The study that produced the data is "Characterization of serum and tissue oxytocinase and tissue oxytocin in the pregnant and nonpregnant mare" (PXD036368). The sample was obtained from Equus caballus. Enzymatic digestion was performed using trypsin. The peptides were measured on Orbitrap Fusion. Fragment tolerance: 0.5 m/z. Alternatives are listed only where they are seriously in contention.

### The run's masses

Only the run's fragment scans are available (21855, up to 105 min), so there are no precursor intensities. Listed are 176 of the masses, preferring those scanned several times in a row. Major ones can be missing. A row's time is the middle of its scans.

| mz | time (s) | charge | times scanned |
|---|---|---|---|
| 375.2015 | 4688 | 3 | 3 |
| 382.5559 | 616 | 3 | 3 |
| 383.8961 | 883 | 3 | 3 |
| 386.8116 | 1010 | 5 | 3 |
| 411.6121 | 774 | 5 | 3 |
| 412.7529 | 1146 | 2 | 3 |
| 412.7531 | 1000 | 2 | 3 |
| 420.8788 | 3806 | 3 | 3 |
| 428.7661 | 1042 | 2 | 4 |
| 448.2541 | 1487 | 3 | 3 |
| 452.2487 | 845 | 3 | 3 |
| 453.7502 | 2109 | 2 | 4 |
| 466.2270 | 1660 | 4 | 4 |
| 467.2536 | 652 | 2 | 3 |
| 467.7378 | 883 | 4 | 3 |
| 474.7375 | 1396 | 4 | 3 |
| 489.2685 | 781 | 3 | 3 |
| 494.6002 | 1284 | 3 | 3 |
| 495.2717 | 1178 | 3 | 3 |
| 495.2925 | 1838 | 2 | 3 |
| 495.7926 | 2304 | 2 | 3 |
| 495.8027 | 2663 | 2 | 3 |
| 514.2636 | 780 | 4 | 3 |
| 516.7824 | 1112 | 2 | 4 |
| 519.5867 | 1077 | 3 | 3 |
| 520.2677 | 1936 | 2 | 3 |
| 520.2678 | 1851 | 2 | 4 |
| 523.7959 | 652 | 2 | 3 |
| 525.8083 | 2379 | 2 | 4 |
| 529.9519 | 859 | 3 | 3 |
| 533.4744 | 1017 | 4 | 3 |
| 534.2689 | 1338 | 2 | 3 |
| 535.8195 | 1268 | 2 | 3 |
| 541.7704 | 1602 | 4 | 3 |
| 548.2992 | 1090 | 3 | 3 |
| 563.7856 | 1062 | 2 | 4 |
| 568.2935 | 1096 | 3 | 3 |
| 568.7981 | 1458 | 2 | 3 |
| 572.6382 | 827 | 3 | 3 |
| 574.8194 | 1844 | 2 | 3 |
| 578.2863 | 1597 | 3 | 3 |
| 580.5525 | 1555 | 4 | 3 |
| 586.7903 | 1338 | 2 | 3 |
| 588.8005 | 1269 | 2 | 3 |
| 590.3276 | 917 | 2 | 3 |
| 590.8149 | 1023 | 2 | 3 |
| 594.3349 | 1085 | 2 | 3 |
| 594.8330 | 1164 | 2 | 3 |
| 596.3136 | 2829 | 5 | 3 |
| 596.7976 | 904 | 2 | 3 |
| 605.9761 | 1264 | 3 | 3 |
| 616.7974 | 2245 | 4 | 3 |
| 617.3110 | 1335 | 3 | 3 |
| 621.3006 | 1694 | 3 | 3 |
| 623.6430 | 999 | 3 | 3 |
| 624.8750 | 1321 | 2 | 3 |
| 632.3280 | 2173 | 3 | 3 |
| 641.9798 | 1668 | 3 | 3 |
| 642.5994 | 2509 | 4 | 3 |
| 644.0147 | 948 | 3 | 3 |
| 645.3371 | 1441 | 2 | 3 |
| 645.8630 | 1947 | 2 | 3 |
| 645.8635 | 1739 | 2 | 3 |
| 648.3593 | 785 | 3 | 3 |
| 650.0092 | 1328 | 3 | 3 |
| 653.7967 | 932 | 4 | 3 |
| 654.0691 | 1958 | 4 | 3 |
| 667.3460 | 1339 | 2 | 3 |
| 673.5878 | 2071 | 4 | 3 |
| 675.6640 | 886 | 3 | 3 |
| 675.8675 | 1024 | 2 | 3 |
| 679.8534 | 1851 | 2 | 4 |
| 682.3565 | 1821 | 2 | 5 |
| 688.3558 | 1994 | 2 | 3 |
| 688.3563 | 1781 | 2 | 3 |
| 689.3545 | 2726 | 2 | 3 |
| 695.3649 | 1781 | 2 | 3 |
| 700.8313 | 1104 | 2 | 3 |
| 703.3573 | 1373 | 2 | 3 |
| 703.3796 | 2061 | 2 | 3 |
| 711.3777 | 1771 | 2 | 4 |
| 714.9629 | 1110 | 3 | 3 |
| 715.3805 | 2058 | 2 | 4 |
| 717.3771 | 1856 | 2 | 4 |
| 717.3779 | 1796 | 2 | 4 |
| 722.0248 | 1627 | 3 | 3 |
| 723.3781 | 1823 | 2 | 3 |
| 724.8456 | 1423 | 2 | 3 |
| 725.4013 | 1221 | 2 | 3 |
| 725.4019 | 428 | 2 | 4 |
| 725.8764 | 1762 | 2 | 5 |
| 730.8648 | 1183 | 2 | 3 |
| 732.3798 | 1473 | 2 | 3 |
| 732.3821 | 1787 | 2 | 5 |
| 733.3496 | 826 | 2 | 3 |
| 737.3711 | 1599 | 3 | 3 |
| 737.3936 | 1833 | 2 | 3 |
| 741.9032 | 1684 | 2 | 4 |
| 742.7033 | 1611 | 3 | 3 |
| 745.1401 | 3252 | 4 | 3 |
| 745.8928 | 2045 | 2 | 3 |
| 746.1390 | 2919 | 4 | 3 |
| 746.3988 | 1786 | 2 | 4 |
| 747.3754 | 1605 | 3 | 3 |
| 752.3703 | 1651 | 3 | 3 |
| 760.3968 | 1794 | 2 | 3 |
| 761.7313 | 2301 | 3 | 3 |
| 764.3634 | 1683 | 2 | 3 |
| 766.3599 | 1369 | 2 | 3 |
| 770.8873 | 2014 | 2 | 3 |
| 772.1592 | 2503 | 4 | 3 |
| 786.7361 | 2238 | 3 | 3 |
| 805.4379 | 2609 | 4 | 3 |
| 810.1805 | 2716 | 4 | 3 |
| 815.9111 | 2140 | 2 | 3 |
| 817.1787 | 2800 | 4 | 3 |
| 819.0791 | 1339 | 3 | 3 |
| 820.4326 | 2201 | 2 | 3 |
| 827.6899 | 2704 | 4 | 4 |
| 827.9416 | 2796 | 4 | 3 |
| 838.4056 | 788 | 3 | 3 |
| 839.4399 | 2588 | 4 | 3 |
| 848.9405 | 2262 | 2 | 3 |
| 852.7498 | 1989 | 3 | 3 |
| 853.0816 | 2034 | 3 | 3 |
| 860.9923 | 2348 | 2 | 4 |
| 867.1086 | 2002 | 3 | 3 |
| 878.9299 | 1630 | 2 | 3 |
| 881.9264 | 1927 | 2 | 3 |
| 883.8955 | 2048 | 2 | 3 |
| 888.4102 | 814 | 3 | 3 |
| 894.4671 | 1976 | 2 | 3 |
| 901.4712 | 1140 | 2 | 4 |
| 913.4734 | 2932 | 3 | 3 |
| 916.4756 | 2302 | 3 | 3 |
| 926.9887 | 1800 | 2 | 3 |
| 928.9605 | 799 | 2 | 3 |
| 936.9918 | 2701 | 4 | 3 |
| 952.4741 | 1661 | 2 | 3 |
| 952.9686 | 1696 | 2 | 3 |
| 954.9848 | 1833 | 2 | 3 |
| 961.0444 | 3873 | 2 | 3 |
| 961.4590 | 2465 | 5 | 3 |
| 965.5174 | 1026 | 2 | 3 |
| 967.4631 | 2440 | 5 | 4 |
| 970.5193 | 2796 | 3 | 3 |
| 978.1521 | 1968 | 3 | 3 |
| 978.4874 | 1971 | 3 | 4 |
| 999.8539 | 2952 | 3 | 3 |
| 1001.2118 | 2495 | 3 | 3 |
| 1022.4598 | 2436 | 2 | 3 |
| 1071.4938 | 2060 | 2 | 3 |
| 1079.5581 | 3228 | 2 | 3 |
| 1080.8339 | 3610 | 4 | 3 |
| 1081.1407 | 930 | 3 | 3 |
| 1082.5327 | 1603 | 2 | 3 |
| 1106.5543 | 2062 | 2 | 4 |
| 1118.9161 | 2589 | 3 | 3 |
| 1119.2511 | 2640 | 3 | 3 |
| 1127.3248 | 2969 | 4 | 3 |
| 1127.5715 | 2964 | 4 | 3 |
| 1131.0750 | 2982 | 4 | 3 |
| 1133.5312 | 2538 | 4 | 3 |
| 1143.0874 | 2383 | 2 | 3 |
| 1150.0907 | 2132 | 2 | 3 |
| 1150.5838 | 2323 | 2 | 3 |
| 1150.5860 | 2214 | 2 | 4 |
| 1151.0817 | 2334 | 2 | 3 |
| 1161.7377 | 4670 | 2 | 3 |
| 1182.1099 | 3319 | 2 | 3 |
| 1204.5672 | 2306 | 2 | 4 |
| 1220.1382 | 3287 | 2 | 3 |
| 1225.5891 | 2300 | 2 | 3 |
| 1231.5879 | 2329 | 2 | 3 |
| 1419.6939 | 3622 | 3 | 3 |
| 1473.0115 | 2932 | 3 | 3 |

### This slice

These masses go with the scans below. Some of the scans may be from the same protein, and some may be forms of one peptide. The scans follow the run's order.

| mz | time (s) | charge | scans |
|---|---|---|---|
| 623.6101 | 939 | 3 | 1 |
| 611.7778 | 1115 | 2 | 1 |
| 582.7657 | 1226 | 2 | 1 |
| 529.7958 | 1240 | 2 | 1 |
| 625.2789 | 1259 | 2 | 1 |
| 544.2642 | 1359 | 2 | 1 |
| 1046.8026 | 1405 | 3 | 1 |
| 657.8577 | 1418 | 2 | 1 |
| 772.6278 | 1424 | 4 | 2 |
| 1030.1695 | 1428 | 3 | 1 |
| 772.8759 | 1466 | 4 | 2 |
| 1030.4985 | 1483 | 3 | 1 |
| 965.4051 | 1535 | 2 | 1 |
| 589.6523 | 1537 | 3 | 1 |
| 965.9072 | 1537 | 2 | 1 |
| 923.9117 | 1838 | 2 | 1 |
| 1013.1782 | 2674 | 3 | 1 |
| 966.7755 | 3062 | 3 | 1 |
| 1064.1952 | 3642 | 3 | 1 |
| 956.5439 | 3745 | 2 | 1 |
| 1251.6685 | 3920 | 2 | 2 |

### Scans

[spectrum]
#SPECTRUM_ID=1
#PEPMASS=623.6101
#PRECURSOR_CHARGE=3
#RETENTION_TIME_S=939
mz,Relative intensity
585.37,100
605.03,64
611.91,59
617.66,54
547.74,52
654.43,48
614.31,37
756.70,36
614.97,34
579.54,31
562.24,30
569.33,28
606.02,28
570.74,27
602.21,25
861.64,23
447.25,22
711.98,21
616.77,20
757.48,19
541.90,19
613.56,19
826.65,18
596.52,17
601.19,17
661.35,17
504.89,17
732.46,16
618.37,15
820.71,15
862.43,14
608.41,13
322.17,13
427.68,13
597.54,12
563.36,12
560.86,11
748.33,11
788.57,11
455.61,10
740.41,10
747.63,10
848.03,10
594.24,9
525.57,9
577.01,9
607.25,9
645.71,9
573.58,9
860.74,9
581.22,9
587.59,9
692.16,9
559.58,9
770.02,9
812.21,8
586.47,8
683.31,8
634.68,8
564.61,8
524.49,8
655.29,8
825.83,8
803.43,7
Best match: HSEPEQNWEAVDGSQR
P(correct): 0.99
Source protein: Cation-independent mannose-6-phosphate receptor (IGF2R, F6VWA8)
Labelled peaks:
y4+: 447.25
b8++: 504.89
y9++: 524.49
y5+: 562.24
y5+ isotope: 563.36
b9++: 569.33
y10++: 581.22
b10++: 605.03
prec-H2O+++: 617.66
b11++: 654.43
y6+: 661.35
b12++: 711.98
y7+: 732.46
b13++: 740.41
b15++: 848.03

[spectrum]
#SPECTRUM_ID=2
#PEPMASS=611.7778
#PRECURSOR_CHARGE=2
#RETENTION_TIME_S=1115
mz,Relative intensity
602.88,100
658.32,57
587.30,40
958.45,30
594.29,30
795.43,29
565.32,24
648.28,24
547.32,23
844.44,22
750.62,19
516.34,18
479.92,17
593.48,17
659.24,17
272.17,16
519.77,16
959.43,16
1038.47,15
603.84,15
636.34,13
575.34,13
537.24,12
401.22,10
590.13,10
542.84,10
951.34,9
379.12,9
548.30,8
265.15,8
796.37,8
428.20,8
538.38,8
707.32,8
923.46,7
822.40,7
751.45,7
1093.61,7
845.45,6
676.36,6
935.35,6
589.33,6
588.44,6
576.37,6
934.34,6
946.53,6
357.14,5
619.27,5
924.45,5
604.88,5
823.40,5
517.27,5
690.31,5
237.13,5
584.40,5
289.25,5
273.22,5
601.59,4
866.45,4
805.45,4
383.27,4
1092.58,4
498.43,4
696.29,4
Best match: YTNWAADEPR
P(correct): 0.99
Source protein: Macrophage mannose receptor 1 (MRC1, A0A3Q2KUR5)
Labelled peaks:
a2+: 237.13
b2+: 265.15
y2+: 272.17
b3+: 379.12
y3-H2O+: 383.27
y3+: 401.22
y8++: 479.92
y4+: 516.34
y4+ isotope: 517.27
a4+: 537.24
b4-H2O+: 547.32
b4+: 565.32
y5+: 587.30
y5+ isotope: 588.44
prec-H2O++: 602.88
b5-NH3+: 619.27
b5+: 636.34
y6+: 658.32
y6+ isotope: 659.24
b6-NH3+: 690.31
b6+: 707.32
b7-NH3+: 805.45
b7+: 822.40
y7+: 844.44
y7+ isotope: 845.45
a8+: 923.46
b8-NH3+: 934.34
b8+: 951.34
y8+: 958.45
y8+ isotope: 959.43

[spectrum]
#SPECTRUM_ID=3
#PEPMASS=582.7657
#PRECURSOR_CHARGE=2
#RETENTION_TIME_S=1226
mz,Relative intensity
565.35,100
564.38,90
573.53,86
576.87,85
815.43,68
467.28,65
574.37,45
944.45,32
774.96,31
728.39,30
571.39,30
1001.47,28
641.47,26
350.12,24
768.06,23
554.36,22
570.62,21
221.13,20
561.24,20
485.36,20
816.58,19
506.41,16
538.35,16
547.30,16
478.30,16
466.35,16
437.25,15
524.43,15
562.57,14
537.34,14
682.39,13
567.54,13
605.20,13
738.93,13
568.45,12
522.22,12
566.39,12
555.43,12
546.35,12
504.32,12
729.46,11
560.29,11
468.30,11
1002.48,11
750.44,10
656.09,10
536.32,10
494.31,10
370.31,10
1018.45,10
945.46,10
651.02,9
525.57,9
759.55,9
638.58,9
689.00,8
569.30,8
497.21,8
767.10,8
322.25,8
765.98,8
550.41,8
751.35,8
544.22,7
Best match: YGESSYSLMK
P(correct): 0.99
Source protein: Macrophage mannose receptor 1 (MRC1, A0A3Q2KUR5)
Labelled peaks:
b2+: 221.13
a3+: 322.25
b3+: 350.12
b4+: 437.25
y4+: 478.30
prec-H2O++: 573.53
y5+: 641.47
y6+: 728.39
y6+ isotope: 729.46
y7+: 815.43
y7+ isotope: 816.58
y8+: 944.45
y8+ isotope: 945.46
y9+: 1001.47
y9+ isotope: 1002.48
b9+: 1018.45

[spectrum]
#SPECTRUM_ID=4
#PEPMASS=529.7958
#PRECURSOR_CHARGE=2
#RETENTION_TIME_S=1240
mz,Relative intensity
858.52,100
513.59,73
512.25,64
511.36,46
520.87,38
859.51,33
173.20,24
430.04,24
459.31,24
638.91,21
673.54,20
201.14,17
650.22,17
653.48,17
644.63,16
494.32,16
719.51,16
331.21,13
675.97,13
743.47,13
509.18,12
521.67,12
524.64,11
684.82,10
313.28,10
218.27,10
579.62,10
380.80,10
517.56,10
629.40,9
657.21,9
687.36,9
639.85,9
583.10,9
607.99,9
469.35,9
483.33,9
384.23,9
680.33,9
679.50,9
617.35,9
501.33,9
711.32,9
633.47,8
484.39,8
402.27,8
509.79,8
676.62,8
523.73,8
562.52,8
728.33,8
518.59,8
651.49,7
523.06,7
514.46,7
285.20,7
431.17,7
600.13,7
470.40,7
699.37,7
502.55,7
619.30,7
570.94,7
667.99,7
Best match: SIDNVAGALAK
P(correct): 0.99
Source protein: Hemoglobin subunit zeta (HBZ1, P13787) (or a close relative)
Labelled peaks:
a2+: 173.20
b2+: 201.14
y2+: 218.27
y3-H2O+: 313.28
y3+: 331.21
y4-H2O+: 384.23
y4+: 402.27
y5+: 459.31
a5+: 501.33
b5-H2O+: 511.36
b5-NH3+: 512.25
prec-H2O++: 520.87
y7+: 629.40
b8-NH3+: 711.32
b8+: 728.33
y8+: 743.47
y9+: 858.52
y9+ isotope: 859.51

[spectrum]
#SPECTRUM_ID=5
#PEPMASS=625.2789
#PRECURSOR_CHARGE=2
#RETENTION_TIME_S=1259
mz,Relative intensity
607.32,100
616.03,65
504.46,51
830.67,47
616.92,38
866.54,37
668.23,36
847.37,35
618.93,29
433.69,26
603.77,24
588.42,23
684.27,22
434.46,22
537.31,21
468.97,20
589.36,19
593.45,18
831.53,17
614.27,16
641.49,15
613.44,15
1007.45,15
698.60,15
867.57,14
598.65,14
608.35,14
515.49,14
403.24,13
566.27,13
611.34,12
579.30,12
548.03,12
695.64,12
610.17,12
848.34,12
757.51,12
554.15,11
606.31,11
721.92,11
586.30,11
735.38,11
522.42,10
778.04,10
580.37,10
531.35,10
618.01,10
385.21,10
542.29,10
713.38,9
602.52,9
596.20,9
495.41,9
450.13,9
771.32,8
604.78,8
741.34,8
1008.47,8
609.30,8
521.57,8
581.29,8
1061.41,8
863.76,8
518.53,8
Best match: STTIYFSC[Carbamidomethyl]DR
P(correct): 0.99
Source protein: Cation-independent mannose-6-phosphate receptor (IGF2R, F6VWA8)
Labelled peaks:
b4-H2O+: 385.21
b4+: 403.24
y3+: 450.13
y8++: 531.35
y4+: 537.31
b5+: 566.27
prec-H2O++: 616.03
y5+: 684.27
b6+: 713.38
y6+: 847.37
y6+ isotope: 848.34
y8+: 1061.41

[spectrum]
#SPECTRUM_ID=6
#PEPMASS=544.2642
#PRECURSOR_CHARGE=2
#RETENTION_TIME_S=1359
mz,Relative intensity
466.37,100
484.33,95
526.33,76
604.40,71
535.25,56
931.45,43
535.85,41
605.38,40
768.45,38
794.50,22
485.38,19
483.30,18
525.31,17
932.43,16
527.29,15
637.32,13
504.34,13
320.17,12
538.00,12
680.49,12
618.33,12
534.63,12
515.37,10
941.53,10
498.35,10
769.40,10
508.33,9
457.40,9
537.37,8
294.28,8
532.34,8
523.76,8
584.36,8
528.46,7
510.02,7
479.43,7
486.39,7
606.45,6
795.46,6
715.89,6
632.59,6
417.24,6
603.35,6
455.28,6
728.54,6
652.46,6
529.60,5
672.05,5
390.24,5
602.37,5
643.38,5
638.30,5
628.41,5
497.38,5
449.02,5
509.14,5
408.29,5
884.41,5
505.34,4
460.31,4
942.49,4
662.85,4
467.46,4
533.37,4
Best match: GVYYTNWGK
P(correct): 0.99
Source protein: Macrophage mannose receptor 1 (MRC1, A0A3Q2KUR5)
Labelled peaks:
b3+: 320.17
y3+: 390.24
a4+: 455.28
y7-H2O++: 457.40
y7++: 466.37
b4+: 483.30
y4+: 504.34
y4+ isotope: 505.34
prec-H2O++: 535.25
b5+: 584.36
y5+: 605.38
y5+ isotope: 606.45
y6+: 768.45
y6+ isotope: 769.40
b7+: 884.41
y7+: 931.45
y7+ isotope: 932.43
b8+: 941.53
b8+ isotope: 942.49

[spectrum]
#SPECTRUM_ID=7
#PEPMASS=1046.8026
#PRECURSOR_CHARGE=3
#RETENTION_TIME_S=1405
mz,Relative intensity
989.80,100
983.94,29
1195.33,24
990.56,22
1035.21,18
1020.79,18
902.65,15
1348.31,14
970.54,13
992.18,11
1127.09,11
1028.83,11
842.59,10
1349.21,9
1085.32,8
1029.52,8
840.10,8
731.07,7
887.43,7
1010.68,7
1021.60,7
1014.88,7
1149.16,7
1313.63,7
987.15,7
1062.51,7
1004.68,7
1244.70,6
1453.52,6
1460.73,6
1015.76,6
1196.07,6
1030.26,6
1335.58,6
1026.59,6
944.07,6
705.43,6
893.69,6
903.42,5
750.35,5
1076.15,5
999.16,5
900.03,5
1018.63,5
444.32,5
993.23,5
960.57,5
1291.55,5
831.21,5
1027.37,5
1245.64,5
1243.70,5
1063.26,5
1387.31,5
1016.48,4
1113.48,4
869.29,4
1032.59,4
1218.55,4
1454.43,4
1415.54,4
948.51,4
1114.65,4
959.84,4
Best match: GDHGFHVHEFGDNTQGC[Carbamidomethyl]TTAGAHFNPLSK
P(correct): 0.99
Source protein: Superoxide dismutase [Cu-Zn] (SOD1, P00443)
Labelled peaks:
y6+: 705.43
y14++: 731.07
b7+: 750.35
b15++: 840.10
y7+: 842.59
b8+: 887.43
y17++: 902.65
b17++: 948.51
y9+: 970.54
y27+++: 989.80
b18++: 999.16
b9+: 1016.48
b20++: 1085.32
b21++: 1113.48
b22++: 1149.16
y22++: 1195.33
y12+: 1243.70
y23++: 1244.70
b12+: 1335.58
b25++: 1348.31
y14+: 1460.73

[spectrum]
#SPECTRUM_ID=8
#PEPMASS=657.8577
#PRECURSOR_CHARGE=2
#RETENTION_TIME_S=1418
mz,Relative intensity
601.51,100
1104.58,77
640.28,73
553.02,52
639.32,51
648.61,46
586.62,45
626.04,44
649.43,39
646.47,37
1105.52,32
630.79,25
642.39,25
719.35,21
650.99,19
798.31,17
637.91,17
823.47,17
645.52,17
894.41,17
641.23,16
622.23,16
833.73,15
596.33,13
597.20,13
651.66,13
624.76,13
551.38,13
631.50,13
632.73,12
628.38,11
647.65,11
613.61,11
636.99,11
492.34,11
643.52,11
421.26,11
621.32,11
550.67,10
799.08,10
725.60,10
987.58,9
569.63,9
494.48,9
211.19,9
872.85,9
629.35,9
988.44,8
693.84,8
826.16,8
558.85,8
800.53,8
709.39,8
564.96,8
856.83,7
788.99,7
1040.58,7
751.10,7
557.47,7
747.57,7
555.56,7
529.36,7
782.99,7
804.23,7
Best match: LPPLANLSM[Oxidation]SQK
P(correct): 0.99
Source protein: NADH-ubiquinone oxidoreductase chain 5 (MT-ND5, P48656)
Labelled peaks:
b2+: 211.19
b4+: 421.26
b5+: 492.34
y10++: 553.02
y5+: 596.33
y11++: 601.51
prec-H2O++: 648.61
y6+: 709.39
b7+: 719.35
y7+: 823.47
y8+: 894.41
b10+: 1040.58
y10+: 1104.58
y10+ isotope: 1105.52

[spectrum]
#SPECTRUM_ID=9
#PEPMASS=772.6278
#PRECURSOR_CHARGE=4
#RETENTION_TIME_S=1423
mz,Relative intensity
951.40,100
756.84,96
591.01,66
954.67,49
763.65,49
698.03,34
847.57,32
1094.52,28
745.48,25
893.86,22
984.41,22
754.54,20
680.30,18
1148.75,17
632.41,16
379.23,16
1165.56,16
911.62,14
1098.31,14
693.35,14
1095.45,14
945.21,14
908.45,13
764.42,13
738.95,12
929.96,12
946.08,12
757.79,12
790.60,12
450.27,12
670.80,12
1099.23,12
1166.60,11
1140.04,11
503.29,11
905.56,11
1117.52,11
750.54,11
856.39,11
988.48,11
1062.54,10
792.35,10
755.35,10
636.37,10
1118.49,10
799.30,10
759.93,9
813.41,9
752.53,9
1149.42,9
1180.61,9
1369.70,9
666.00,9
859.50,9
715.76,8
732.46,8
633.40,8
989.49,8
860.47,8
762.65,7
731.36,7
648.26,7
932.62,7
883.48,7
Best match: HVGDLGNVTADENGKADVDM[Oxidation]KDSVISLSGK
P(correct): 0.99
Source protein: Superoxide dismutase [Cu-Zn] (SOD1, P00443)
Labelled peaks:
y11++: 591.01
y12++: 648.26
b7+: 693.35
y13++: 698.03
y21+++: 732.46
b15-H2O++: 745.48
b15++: 754.54
y8+: 790.60
b8+: 792.35
y23+++: 799.30
b17++: 847.57
y25+++: 856.39
y17++: 883.48
y9+: 905.56
y28+++: 951.40
b19++: 954.67
y29+++: 984.41
y20++ or b11-NH3+: 1062.54
y21++: 1098.31
y22++: 1148.75
b22++: 1149.42
y11+: 1180.61

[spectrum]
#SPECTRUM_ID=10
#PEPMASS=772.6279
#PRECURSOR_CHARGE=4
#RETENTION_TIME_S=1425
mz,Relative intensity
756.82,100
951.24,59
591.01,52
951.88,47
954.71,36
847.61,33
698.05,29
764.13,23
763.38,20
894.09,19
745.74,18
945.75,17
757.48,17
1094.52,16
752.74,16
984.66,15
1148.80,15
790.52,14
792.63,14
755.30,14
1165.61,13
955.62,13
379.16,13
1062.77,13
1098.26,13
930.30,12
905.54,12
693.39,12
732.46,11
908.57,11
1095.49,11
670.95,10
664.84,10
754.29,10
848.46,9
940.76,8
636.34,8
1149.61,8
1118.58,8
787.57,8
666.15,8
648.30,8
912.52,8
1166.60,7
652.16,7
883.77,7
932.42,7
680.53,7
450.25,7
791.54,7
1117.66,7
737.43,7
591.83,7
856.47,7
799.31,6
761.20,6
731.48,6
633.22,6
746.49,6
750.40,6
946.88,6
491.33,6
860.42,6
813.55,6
The same precursor as scan 9 and at about the same time. Recurring here: scan 9's y11++, y12++, y13++, y17++, y21++, y21+++, y22++ and y28+++.
Best match: HVGDLGNVTADENGKADVDM[Oxidation]KDSVISLSGK
P(correct): 0.99
Source protein: Superoxide dismutase [Cu-Zn] (SOD1, P00443)
Labelled peaks:
y5+: 491.33
y11++: 591.01
y12++: 648.30
b7+: 693.39
y13++: 698.05
y21+++: 732.46
b15++: 754.29
y8+: 790.52
y8+ isotope: 791.54
b17++: 847.61
y17++: 883.77
y26+++: 894.09
y9+: 905.54
y18++: 940.76
y28+++: 951.24
b19++: 954.71
y20++: 1062.77
y21++: 1098.26
y22++: 1148.80

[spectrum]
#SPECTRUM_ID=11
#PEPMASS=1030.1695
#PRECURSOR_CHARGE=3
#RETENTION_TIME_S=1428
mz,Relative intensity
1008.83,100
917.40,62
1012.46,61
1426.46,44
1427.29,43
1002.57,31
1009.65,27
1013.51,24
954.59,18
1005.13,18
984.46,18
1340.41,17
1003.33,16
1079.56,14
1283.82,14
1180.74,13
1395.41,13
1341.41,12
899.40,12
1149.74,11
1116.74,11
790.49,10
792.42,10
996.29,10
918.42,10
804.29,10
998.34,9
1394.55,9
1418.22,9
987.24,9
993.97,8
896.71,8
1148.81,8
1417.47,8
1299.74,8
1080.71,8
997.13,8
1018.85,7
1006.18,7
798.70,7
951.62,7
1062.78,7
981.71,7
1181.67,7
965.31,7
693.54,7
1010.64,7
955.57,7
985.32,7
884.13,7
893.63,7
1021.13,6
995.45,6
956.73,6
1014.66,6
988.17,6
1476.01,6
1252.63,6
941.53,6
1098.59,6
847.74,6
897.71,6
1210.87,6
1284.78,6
Best match: HVGDLGNVTADENGKADVDM[Oxidation]KDSVISLSGK via the M+1 peak
P(correct): 0.85
Source protein: Superoxide dismutase [Cu-Zn] (SOD1, P00443)
Labelled peaks:
b7+: 693.54
y8+: 790.49
b8+: 792.42
b9+: 893.63
b19++: 954.59
y29+++: 984.46
y19++: 1005.13
y20++: 1062.78
b11+: 1079.56
b11+ isotope: 1080.71
y22++: 1148.81
b22++: 1149.74
y11+: 1180.74
y11+ isotope: 1181.67
y25++: 1283.82
y26++: 1340.41
y13+: 1394.55
y28++: 1426.46
y29++: 1476.01

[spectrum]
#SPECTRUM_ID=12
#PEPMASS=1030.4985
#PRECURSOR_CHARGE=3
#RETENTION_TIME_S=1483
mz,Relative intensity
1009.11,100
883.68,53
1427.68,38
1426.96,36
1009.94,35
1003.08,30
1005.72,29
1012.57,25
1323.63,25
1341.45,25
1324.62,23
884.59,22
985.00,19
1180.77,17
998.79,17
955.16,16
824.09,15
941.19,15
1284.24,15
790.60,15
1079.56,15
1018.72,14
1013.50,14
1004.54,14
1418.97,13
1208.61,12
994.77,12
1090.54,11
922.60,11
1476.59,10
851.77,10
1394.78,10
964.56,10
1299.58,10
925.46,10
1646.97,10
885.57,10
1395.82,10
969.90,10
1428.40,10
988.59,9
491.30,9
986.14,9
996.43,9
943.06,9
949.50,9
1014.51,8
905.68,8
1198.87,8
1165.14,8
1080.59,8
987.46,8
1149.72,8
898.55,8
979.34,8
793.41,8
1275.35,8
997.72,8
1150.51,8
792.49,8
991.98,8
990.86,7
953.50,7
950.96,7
Best match: HVGDLGNVTADEN[Deamidated]GKADVDM[Oxidation]KDSVISLSGK via the M+1 peak
P(correct): 0.75
Source protein: Superoxide dismutase [Cu-Zn] (SOD1, P00443), if the peptide is right
Labelled peaks:
y5+: 491.30
y8+ or b16++: 790.60
b8+: 792.49
y17++: 883.68
y9+: 905.68
y18++: 941.19
b19++: 955.16
b10+: 964.56
y19++: 1005.72
b11+: 1079.56
b11+ isotope: 1080.59
y11+: 1180.77
y23++: 1198.87
b12+: 1208.61
y25-H2O++: 1275.35
y25++: 1284.24
b25++: 1299.58
b13+: 1323.63
b13+ isotope: 1324.62
y13+: 1394.78
y13+ isotope: 1395.82
y28++: 1426.96
y29++: 1476.59

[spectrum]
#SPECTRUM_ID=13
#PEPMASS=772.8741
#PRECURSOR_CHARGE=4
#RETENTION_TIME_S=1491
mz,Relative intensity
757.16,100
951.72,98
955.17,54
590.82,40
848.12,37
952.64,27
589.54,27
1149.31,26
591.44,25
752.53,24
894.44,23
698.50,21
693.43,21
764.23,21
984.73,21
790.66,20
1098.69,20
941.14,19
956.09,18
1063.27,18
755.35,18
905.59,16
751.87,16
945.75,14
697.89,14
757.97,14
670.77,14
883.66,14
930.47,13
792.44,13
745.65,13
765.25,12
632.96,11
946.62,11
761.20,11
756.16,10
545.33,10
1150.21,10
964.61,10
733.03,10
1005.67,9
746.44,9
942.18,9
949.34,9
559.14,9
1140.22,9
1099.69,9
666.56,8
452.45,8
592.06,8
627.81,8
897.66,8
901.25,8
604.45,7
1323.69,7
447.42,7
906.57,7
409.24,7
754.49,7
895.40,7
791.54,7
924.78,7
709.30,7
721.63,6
Relative to scan 10, the neutral mass is about 0.98 Da heavier. Recurring here: that scan's b19++, y9+, y11++, y17++, y18++, y21++, y26+++ and y28+++.
Best match: HVGDLGNVTADEN[Deamidated]GKADVDM[Oxidation]KDSVISLSGK
P(correct): 0.95
Source protein: Superoxide dismutase [Cu-Zn] (SOD1, P00443)
Labelled peaks:
b4+: 409.24
b9++: 447.42
y17+++: 589.54
y11++: 590.82
y6+: 604.45
y18+++: 627.81
b7+: 693.43
y20+++: 709.30
y21+++: 733.03
b15++ or y14++: 755.35
y8+ or b16++: 790.66
b8+: 792.44
b17++: 848.12
y17++: 883.66
y26+++: 894.44
b18++: 897.66
y9+: 905.59
y9+ isotope: 906.57
y18++: 941.14
y28+++: 951.72
b19++: 955.17
b10+: 964.61
y29+++: 984.73
y19++: 1005.67
y20++: 1063.27
y21++: 1098.69
y22++: 1149.31
b13+: 1323.69

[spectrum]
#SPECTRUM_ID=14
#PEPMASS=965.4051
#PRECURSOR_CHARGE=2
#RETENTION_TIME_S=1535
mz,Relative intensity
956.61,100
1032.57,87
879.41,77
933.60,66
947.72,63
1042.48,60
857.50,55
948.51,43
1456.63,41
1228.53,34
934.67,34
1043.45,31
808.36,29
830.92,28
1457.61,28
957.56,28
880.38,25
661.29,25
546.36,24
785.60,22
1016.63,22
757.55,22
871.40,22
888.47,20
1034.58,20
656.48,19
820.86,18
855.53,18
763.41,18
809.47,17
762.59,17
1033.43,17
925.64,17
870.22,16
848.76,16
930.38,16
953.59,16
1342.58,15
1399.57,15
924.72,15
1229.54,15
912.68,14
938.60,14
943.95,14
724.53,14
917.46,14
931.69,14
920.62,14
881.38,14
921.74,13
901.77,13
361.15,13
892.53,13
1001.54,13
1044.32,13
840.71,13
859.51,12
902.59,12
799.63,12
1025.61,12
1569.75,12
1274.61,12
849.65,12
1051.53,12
Best match: SEGSLGGNWYAM[Oxidation]DNAGER
P(correct): 0.99
Source protein: Cation-independent mannose-6-phosphate receptor (IGF2R, F6VWA8)
Labelled peaks:
b4+ or y3+: 361.15
y5+: 546.36
y6+: 661.29
y14++: 785.60
y7+: 808.36
y7+ isotope: 809.47
y16++: 857.50
b9-NH3+: 871.40
y8+: 879.41
y8+ isotope: 880.38
b9+: 888.47
prec-H2O++: 956.61
y9+: 1042.48
y9+ isotope: 1043.45
b10+: 1051.53
y10+: 1228.53
y10+ isotope: 1229.54
y11+: 1342.58
y12+: 1399.57
y13+: 1456.63
y13+ isotope: 1457.61
y14+: 1569.75

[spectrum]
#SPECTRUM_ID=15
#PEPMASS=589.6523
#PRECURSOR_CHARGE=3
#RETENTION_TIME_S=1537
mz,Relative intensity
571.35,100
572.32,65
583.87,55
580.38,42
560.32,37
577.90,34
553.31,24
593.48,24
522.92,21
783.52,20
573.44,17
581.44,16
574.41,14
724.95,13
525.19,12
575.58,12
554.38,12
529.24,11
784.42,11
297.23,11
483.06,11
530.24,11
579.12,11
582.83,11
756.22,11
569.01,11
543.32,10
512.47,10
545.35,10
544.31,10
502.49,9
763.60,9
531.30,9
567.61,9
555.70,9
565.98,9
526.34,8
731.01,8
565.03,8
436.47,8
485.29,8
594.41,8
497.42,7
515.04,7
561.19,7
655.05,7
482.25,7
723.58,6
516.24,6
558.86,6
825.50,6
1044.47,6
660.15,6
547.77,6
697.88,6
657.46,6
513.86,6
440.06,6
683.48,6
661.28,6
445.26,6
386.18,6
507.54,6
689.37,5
Best match: none found

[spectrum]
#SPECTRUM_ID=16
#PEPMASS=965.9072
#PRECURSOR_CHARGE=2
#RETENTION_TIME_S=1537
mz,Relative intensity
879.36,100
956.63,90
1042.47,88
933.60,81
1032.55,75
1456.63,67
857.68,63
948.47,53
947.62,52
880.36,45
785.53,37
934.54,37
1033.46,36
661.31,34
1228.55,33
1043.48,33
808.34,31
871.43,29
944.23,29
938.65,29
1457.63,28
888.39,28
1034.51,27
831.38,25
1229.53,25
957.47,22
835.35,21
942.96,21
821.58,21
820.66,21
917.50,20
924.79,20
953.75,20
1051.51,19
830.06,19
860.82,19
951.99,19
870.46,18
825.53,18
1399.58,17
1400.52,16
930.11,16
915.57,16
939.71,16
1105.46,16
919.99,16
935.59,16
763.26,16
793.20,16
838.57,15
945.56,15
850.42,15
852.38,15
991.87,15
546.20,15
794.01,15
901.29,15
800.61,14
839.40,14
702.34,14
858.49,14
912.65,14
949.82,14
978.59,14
Best match: SEGSLGGNWYAM[Oxidation]DNAGER via the M+1 peak
P(correct): 0.99
Source protein: Cation-independent mannose-6-phosphate receptor (IGF2R, F6VWA8)
Labelled peaks:
y5+: 546.20
y6+: 661.31
b8+: 702.34
y14++: 785.53
y7+: 808.34
y16++: 857.68
b9-H2O+: 870.46
b9-NH3+: 871.43
y8+: 879.36
y8+ isotope: 880.36
b9+: 888.39
prec-H2O++: 956.63
y9+: 1042.47
y9+ isotope: 1043.48
b10+: 1051.51
b11-NH3+: 1105.46
y10+: 1228.55
y10+ isotope: 1229.53
y12+: 1399.58
y12+ isotope: 1400.52
y13+: 1456.63
y13+ isotope: 1457.63

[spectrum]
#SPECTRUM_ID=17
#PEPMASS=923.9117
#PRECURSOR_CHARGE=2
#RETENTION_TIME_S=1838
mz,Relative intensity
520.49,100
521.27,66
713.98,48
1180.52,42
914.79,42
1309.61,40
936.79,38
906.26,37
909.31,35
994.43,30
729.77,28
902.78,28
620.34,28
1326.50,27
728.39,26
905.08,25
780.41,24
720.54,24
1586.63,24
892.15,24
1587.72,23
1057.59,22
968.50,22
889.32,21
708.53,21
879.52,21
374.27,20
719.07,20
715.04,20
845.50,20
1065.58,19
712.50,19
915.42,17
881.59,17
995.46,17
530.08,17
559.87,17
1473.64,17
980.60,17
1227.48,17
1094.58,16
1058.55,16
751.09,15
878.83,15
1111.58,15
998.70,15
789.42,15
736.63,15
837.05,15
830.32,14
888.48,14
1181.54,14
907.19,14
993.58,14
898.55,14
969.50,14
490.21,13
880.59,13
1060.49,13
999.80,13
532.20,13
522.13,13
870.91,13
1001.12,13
Best match: SSLSYEDADC[Carbamidomethyl]VVM[Oxidation]IGGK
P(correct): 0.99
Source protein: Macrophage mannose receptor 1 (MRC1, A0A3Q2KUR5)
Labelled peaks:
y4+: 374.27
y6+: 620.34
y14++: 780.41
y15++: 837.05
y8+: 879.52
y8+ isotope: 880.59
prec-H2O++: 914.79
b9+: 968.50
b9+ isotope: 969.50
y9+: 994.43
y9+ isotope: 995.46
y10+: 1065.58
y11+: 1180.52
y11+ isotope: 1181.54
b11+: 1227.48
y12+: 1309.61
b12+: 1326.50
b13+: 1473.64
b14+: 1586.63
b14+ isotope: 1587.72

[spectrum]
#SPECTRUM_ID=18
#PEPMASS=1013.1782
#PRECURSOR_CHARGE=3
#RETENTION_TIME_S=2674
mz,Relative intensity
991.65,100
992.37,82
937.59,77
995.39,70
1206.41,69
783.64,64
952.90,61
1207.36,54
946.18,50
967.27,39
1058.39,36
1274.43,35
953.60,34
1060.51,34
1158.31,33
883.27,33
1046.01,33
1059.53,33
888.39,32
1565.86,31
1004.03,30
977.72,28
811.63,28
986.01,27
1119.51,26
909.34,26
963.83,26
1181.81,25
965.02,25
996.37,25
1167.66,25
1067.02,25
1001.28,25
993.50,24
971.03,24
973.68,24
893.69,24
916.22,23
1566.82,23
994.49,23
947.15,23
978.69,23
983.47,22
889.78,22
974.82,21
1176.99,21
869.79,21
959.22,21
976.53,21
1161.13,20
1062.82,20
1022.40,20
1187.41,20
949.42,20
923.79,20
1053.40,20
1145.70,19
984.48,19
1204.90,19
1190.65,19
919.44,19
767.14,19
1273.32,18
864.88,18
Best match: KAC[Carbamidomethyl]TGFGGNLVSILSEKEQAFLTYQM[Oxidation]K via the M+1 peak
P(correct): 0.40
Source protein: Macrophage mannose receptor 1 (MRC1, A0A3Q2KUR5), if the peptide is right
Labelled peaks:
b20++: 1046.01
b21++: 1119.51
y9+: 1145.70
y20++: 1158.31
y10+: 1274.43

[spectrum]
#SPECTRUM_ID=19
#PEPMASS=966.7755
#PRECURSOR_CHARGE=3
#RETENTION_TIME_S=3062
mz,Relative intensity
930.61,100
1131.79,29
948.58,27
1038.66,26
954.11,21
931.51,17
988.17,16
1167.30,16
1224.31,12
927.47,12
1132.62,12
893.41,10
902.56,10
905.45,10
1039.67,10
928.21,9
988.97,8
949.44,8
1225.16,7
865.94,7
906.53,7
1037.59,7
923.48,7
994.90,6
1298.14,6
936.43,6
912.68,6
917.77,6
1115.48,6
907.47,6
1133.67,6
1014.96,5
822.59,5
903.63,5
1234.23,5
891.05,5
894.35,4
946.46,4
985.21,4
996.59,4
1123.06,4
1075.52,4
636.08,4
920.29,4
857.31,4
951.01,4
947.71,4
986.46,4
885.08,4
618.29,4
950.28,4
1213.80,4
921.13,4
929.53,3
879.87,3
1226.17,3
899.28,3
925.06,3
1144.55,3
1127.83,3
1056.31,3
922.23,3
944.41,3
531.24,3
Best match: DSTFNAWTGLNDINSEHTFLWTDGR via the M+1 peak
P(correct): 0.85
Source protein: Macrophage mannose receptor 1 (MRC1, A0A3Q2KUR5)
Labelled peaks:
b6-H2O+: 618.29
b8-H2O+: 905.45
b8-H2O+ isotope: 906.53
b8+: 923.48
y24+++: 928.21
y17++: 988.17
y18++: 1038.66
b10-H2O+: 1075.52
y19++: 1131.79
y20++: 1167.30
y21++: 1224.31

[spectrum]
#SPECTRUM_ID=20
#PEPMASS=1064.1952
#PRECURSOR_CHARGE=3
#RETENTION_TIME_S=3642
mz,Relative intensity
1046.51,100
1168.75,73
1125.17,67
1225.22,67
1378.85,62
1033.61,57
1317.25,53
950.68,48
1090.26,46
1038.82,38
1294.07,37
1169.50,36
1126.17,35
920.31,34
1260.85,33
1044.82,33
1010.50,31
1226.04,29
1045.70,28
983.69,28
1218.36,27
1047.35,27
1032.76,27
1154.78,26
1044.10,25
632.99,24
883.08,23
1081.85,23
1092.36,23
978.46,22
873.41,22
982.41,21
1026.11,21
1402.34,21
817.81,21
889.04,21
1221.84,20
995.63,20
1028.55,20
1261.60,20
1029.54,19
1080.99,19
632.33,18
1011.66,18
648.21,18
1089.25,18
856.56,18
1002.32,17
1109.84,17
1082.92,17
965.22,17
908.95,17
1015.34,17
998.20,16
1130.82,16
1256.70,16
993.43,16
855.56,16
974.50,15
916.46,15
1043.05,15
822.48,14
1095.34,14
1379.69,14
Best match: ASQTGLLALSALTFAGLC[Carbamidomethyl]YFNYHDVGIC[Carbamidomethyl]K
P(correct): 0.90
Source protein: Succinate dehydrogenase [ubiquinone] cytochrome b small subunit (SDHD, A0A3Q2HHD4)
Labelled peaks:
b9+: 855.56
y14++: 873.41
y15++: 908.95
y16++: 982.41
b11-H2O+: 995.63
y19++: 1125.17
y20++: 1168.75
y21++: 1225.22
y22++: 1260.85
y23++: 1317.25
y25++: 1402.34

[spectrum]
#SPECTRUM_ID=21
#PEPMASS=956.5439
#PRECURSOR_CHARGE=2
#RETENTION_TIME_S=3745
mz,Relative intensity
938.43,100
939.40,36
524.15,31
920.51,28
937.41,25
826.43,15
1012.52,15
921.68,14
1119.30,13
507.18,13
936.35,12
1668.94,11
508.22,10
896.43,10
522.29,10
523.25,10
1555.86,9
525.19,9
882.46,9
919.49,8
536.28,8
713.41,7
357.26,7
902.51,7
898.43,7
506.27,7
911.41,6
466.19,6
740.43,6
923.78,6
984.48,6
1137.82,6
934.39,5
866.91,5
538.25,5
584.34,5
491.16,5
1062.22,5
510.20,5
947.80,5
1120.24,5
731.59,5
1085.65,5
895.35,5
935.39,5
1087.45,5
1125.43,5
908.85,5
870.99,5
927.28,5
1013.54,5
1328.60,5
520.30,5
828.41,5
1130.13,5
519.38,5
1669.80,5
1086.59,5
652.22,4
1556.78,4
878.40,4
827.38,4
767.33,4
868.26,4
Best match: SASLLLDSIWLENILPK
P(correct): 0.90
Source protein: NADH-ubiquinone oxidoreductase chain 5 (MT-ND5, P48656)
Labelled peaks:
y3+: 357.26
y8++: 507.18
y5+: 584.34
y6+: 713.41
y7+: 826.43
y7+ isotope: 827.38
b9-H2O+: 882.46
y8+: 1012.52
y8+ isotope: 1013.54
b10+: 1086.59
b12+: 1328.60
b14+: 1555.86
b14+ isotope: 1556.78
b15+: 1668.94
b15+ isotope: 1669.80

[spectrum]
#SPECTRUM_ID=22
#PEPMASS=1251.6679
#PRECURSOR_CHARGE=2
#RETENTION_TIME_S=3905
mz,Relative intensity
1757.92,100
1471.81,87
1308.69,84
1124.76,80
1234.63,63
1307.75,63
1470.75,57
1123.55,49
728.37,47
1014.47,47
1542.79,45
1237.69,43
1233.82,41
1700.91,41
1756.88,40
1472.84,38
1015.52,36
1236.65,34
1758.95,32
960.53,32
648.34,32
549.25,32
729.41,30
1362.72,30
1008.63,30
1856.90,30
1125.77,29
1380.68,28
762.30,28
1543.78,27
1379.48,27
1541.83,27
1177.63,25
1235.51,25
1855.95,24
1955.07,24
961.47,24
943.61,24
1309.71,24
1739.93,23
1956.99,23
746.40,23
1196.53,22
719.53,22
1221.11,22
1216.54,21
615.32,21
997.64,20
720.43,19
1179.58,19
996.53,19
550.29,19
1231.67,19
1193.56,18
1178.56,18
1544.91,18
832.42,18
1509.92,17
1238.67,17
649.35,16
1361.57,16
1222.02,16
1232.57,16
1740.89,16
Best match: ATM[Oxidation]ILTVGGTAYAIYQLAVASFPK
P(correct): 0.99
Source protein: Cytochrome c oxidase subunit 7A2, mitochondrial (COX7A2, A0A9L0RJM5)
Labelled peaks:
y5+: 549.25
y6+: 648.34
y6+ isotope: 649.35
y7+: 719.53
b7-H2O+: 728.37
b7+: 746.40
y8+: 832.42
y9+: 960.53
b10+: 961.47
b11-H2O+: 1014.47
b11-H2O+ isotope: 1015.52
y10+: 1123.55
b12-H2O+: 1177.63
b12-H2O+ isotope: 1178.56
y11+: 1236.65
y12+: 1307.75
y13+: 1470.75
y14+: 1541.83
b15+: 1542.79
b15+ isotope: 1543.78
y17-NH3+: 1739.93
y17-NH3+ isotope: 1740.89
y17+: 1756.88
y18+: 1855.95
y18+ isotope: 1856.90
y19+: 1956.99

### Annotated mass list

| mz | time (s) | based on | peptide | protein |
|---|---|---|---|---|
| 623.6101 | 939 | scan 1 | HSEPEQNWEAVDGSQR | IGF2R |
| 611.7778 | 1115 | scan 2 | YTNWAADEPR | MRC1 |
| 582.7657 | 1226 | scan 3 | YGESSYSLMK | MRC1 |
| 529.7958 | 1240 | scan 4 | SIDNVAGALAK | HBZ1 (or a close relative) |
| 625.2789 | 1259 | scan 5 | STTIYFSC[Carbamidomethyl]DR | IGF2R |
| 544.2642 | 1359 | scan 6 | GVYYTNWGK | MRC1 |
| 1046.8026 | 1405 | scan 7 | GDHGFHVHEFGDNTQGC[Carbamidomethyl]TTAGAHFNPLSK | SOD1 |
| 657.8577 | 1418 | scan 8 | LPPLANLSM[Oxidation]SQK | MT-ND5 |
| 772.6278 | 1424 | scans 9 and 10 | HVGDLGNVTADENGKADVDM[Oxidation]KDSVISLSGK | SOD1 |
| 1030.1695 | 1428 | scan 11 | HVGDLGNVTADENGKADVDM[Oxidation]KDSVISLSGK via the M+1 peak | SOD1 |
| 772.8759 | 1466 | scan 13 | HVGDLGNVTADEN[Deamidated]GKADVDM[Oxidation]KDSVISLSGK | SOD1 |
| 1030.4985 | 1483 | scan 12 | HVGDLGNVTADEN[Deamidated]GKADVDM[Oxidation]KDSVISLSGK via the M+1 peak (uncertain) | SOD1, if the peptide is right |
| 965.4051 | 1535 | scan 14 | SEGSLGGNWYAM[Oxidation]DNAGER | IGF2R |
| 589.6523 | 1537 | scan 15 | unknown | - |
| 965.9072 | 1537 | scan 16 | SEGSLGGNWYAM[Oxidation]DNAGER via the M+1 peak | IGF2R |
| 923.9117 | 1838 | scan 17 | SSLSYEDADC[Carbamidomethyl]VVM[Oxidation]IGGK | MRC1 |
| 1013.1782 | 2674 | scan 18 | KAC[Carbamidomethyl]TGFGGNLVSILSEKEQAFLTYQM[Oxidation]K via the M+1 peak (only a guess) | MRC1, if the peptide is right |
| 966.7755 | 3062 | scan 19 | DSTFNAWTGLNDINSEHTFLWTDGR via the M+1 peak | MRC1 |
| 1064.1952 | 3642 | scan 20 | ASQTGLLALSALTFAGLC[Carbamidomethyl]YFNYHDVGIC[Carbamidomethyl]K | SDHD |
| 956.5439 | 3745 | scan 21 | SASLLLDSIWLENILPK | MT-ND5 |
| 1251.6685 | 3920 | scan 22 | ATM[Oxidation]ILTVGGTAYAIYQLAVASFPK | COX7A2 |

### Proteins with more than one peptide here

- Scans 1, 5, 14 and 16: 3 peptides of Cation-independent mannose-6-phosphate receptor (IGF2R, F6VWA8). These scans cover residues 471-486, 765-782 and 1305-1314 of its 2472 residues.
- Scans 2, 3, 6, 17 and 19: 5 peptides of Macrophage mannose receptor 1 (MRC1, A0A3Q2KUR5). These scans cover residues 1000-1033, 1041-1057, 1100-1109 and 1174-1183 of its 1454 residues. Scan 18 may belong here too.
- Scans 7, 9, 10, 11 and 13: 2 peptides of Superoxide dismutase [Cu-Zn] (SOD1, P00443). These scans cover residues 42-70 and 81-110 of its 154 residues. Scan 12 may belong here too.
- Scans 8 and 21: 2 peptides of NADH-ubiquinone oxidoreductase chain 5 (MT-ND5, P48656). These scans cover residues 534-562 of its 604 residues.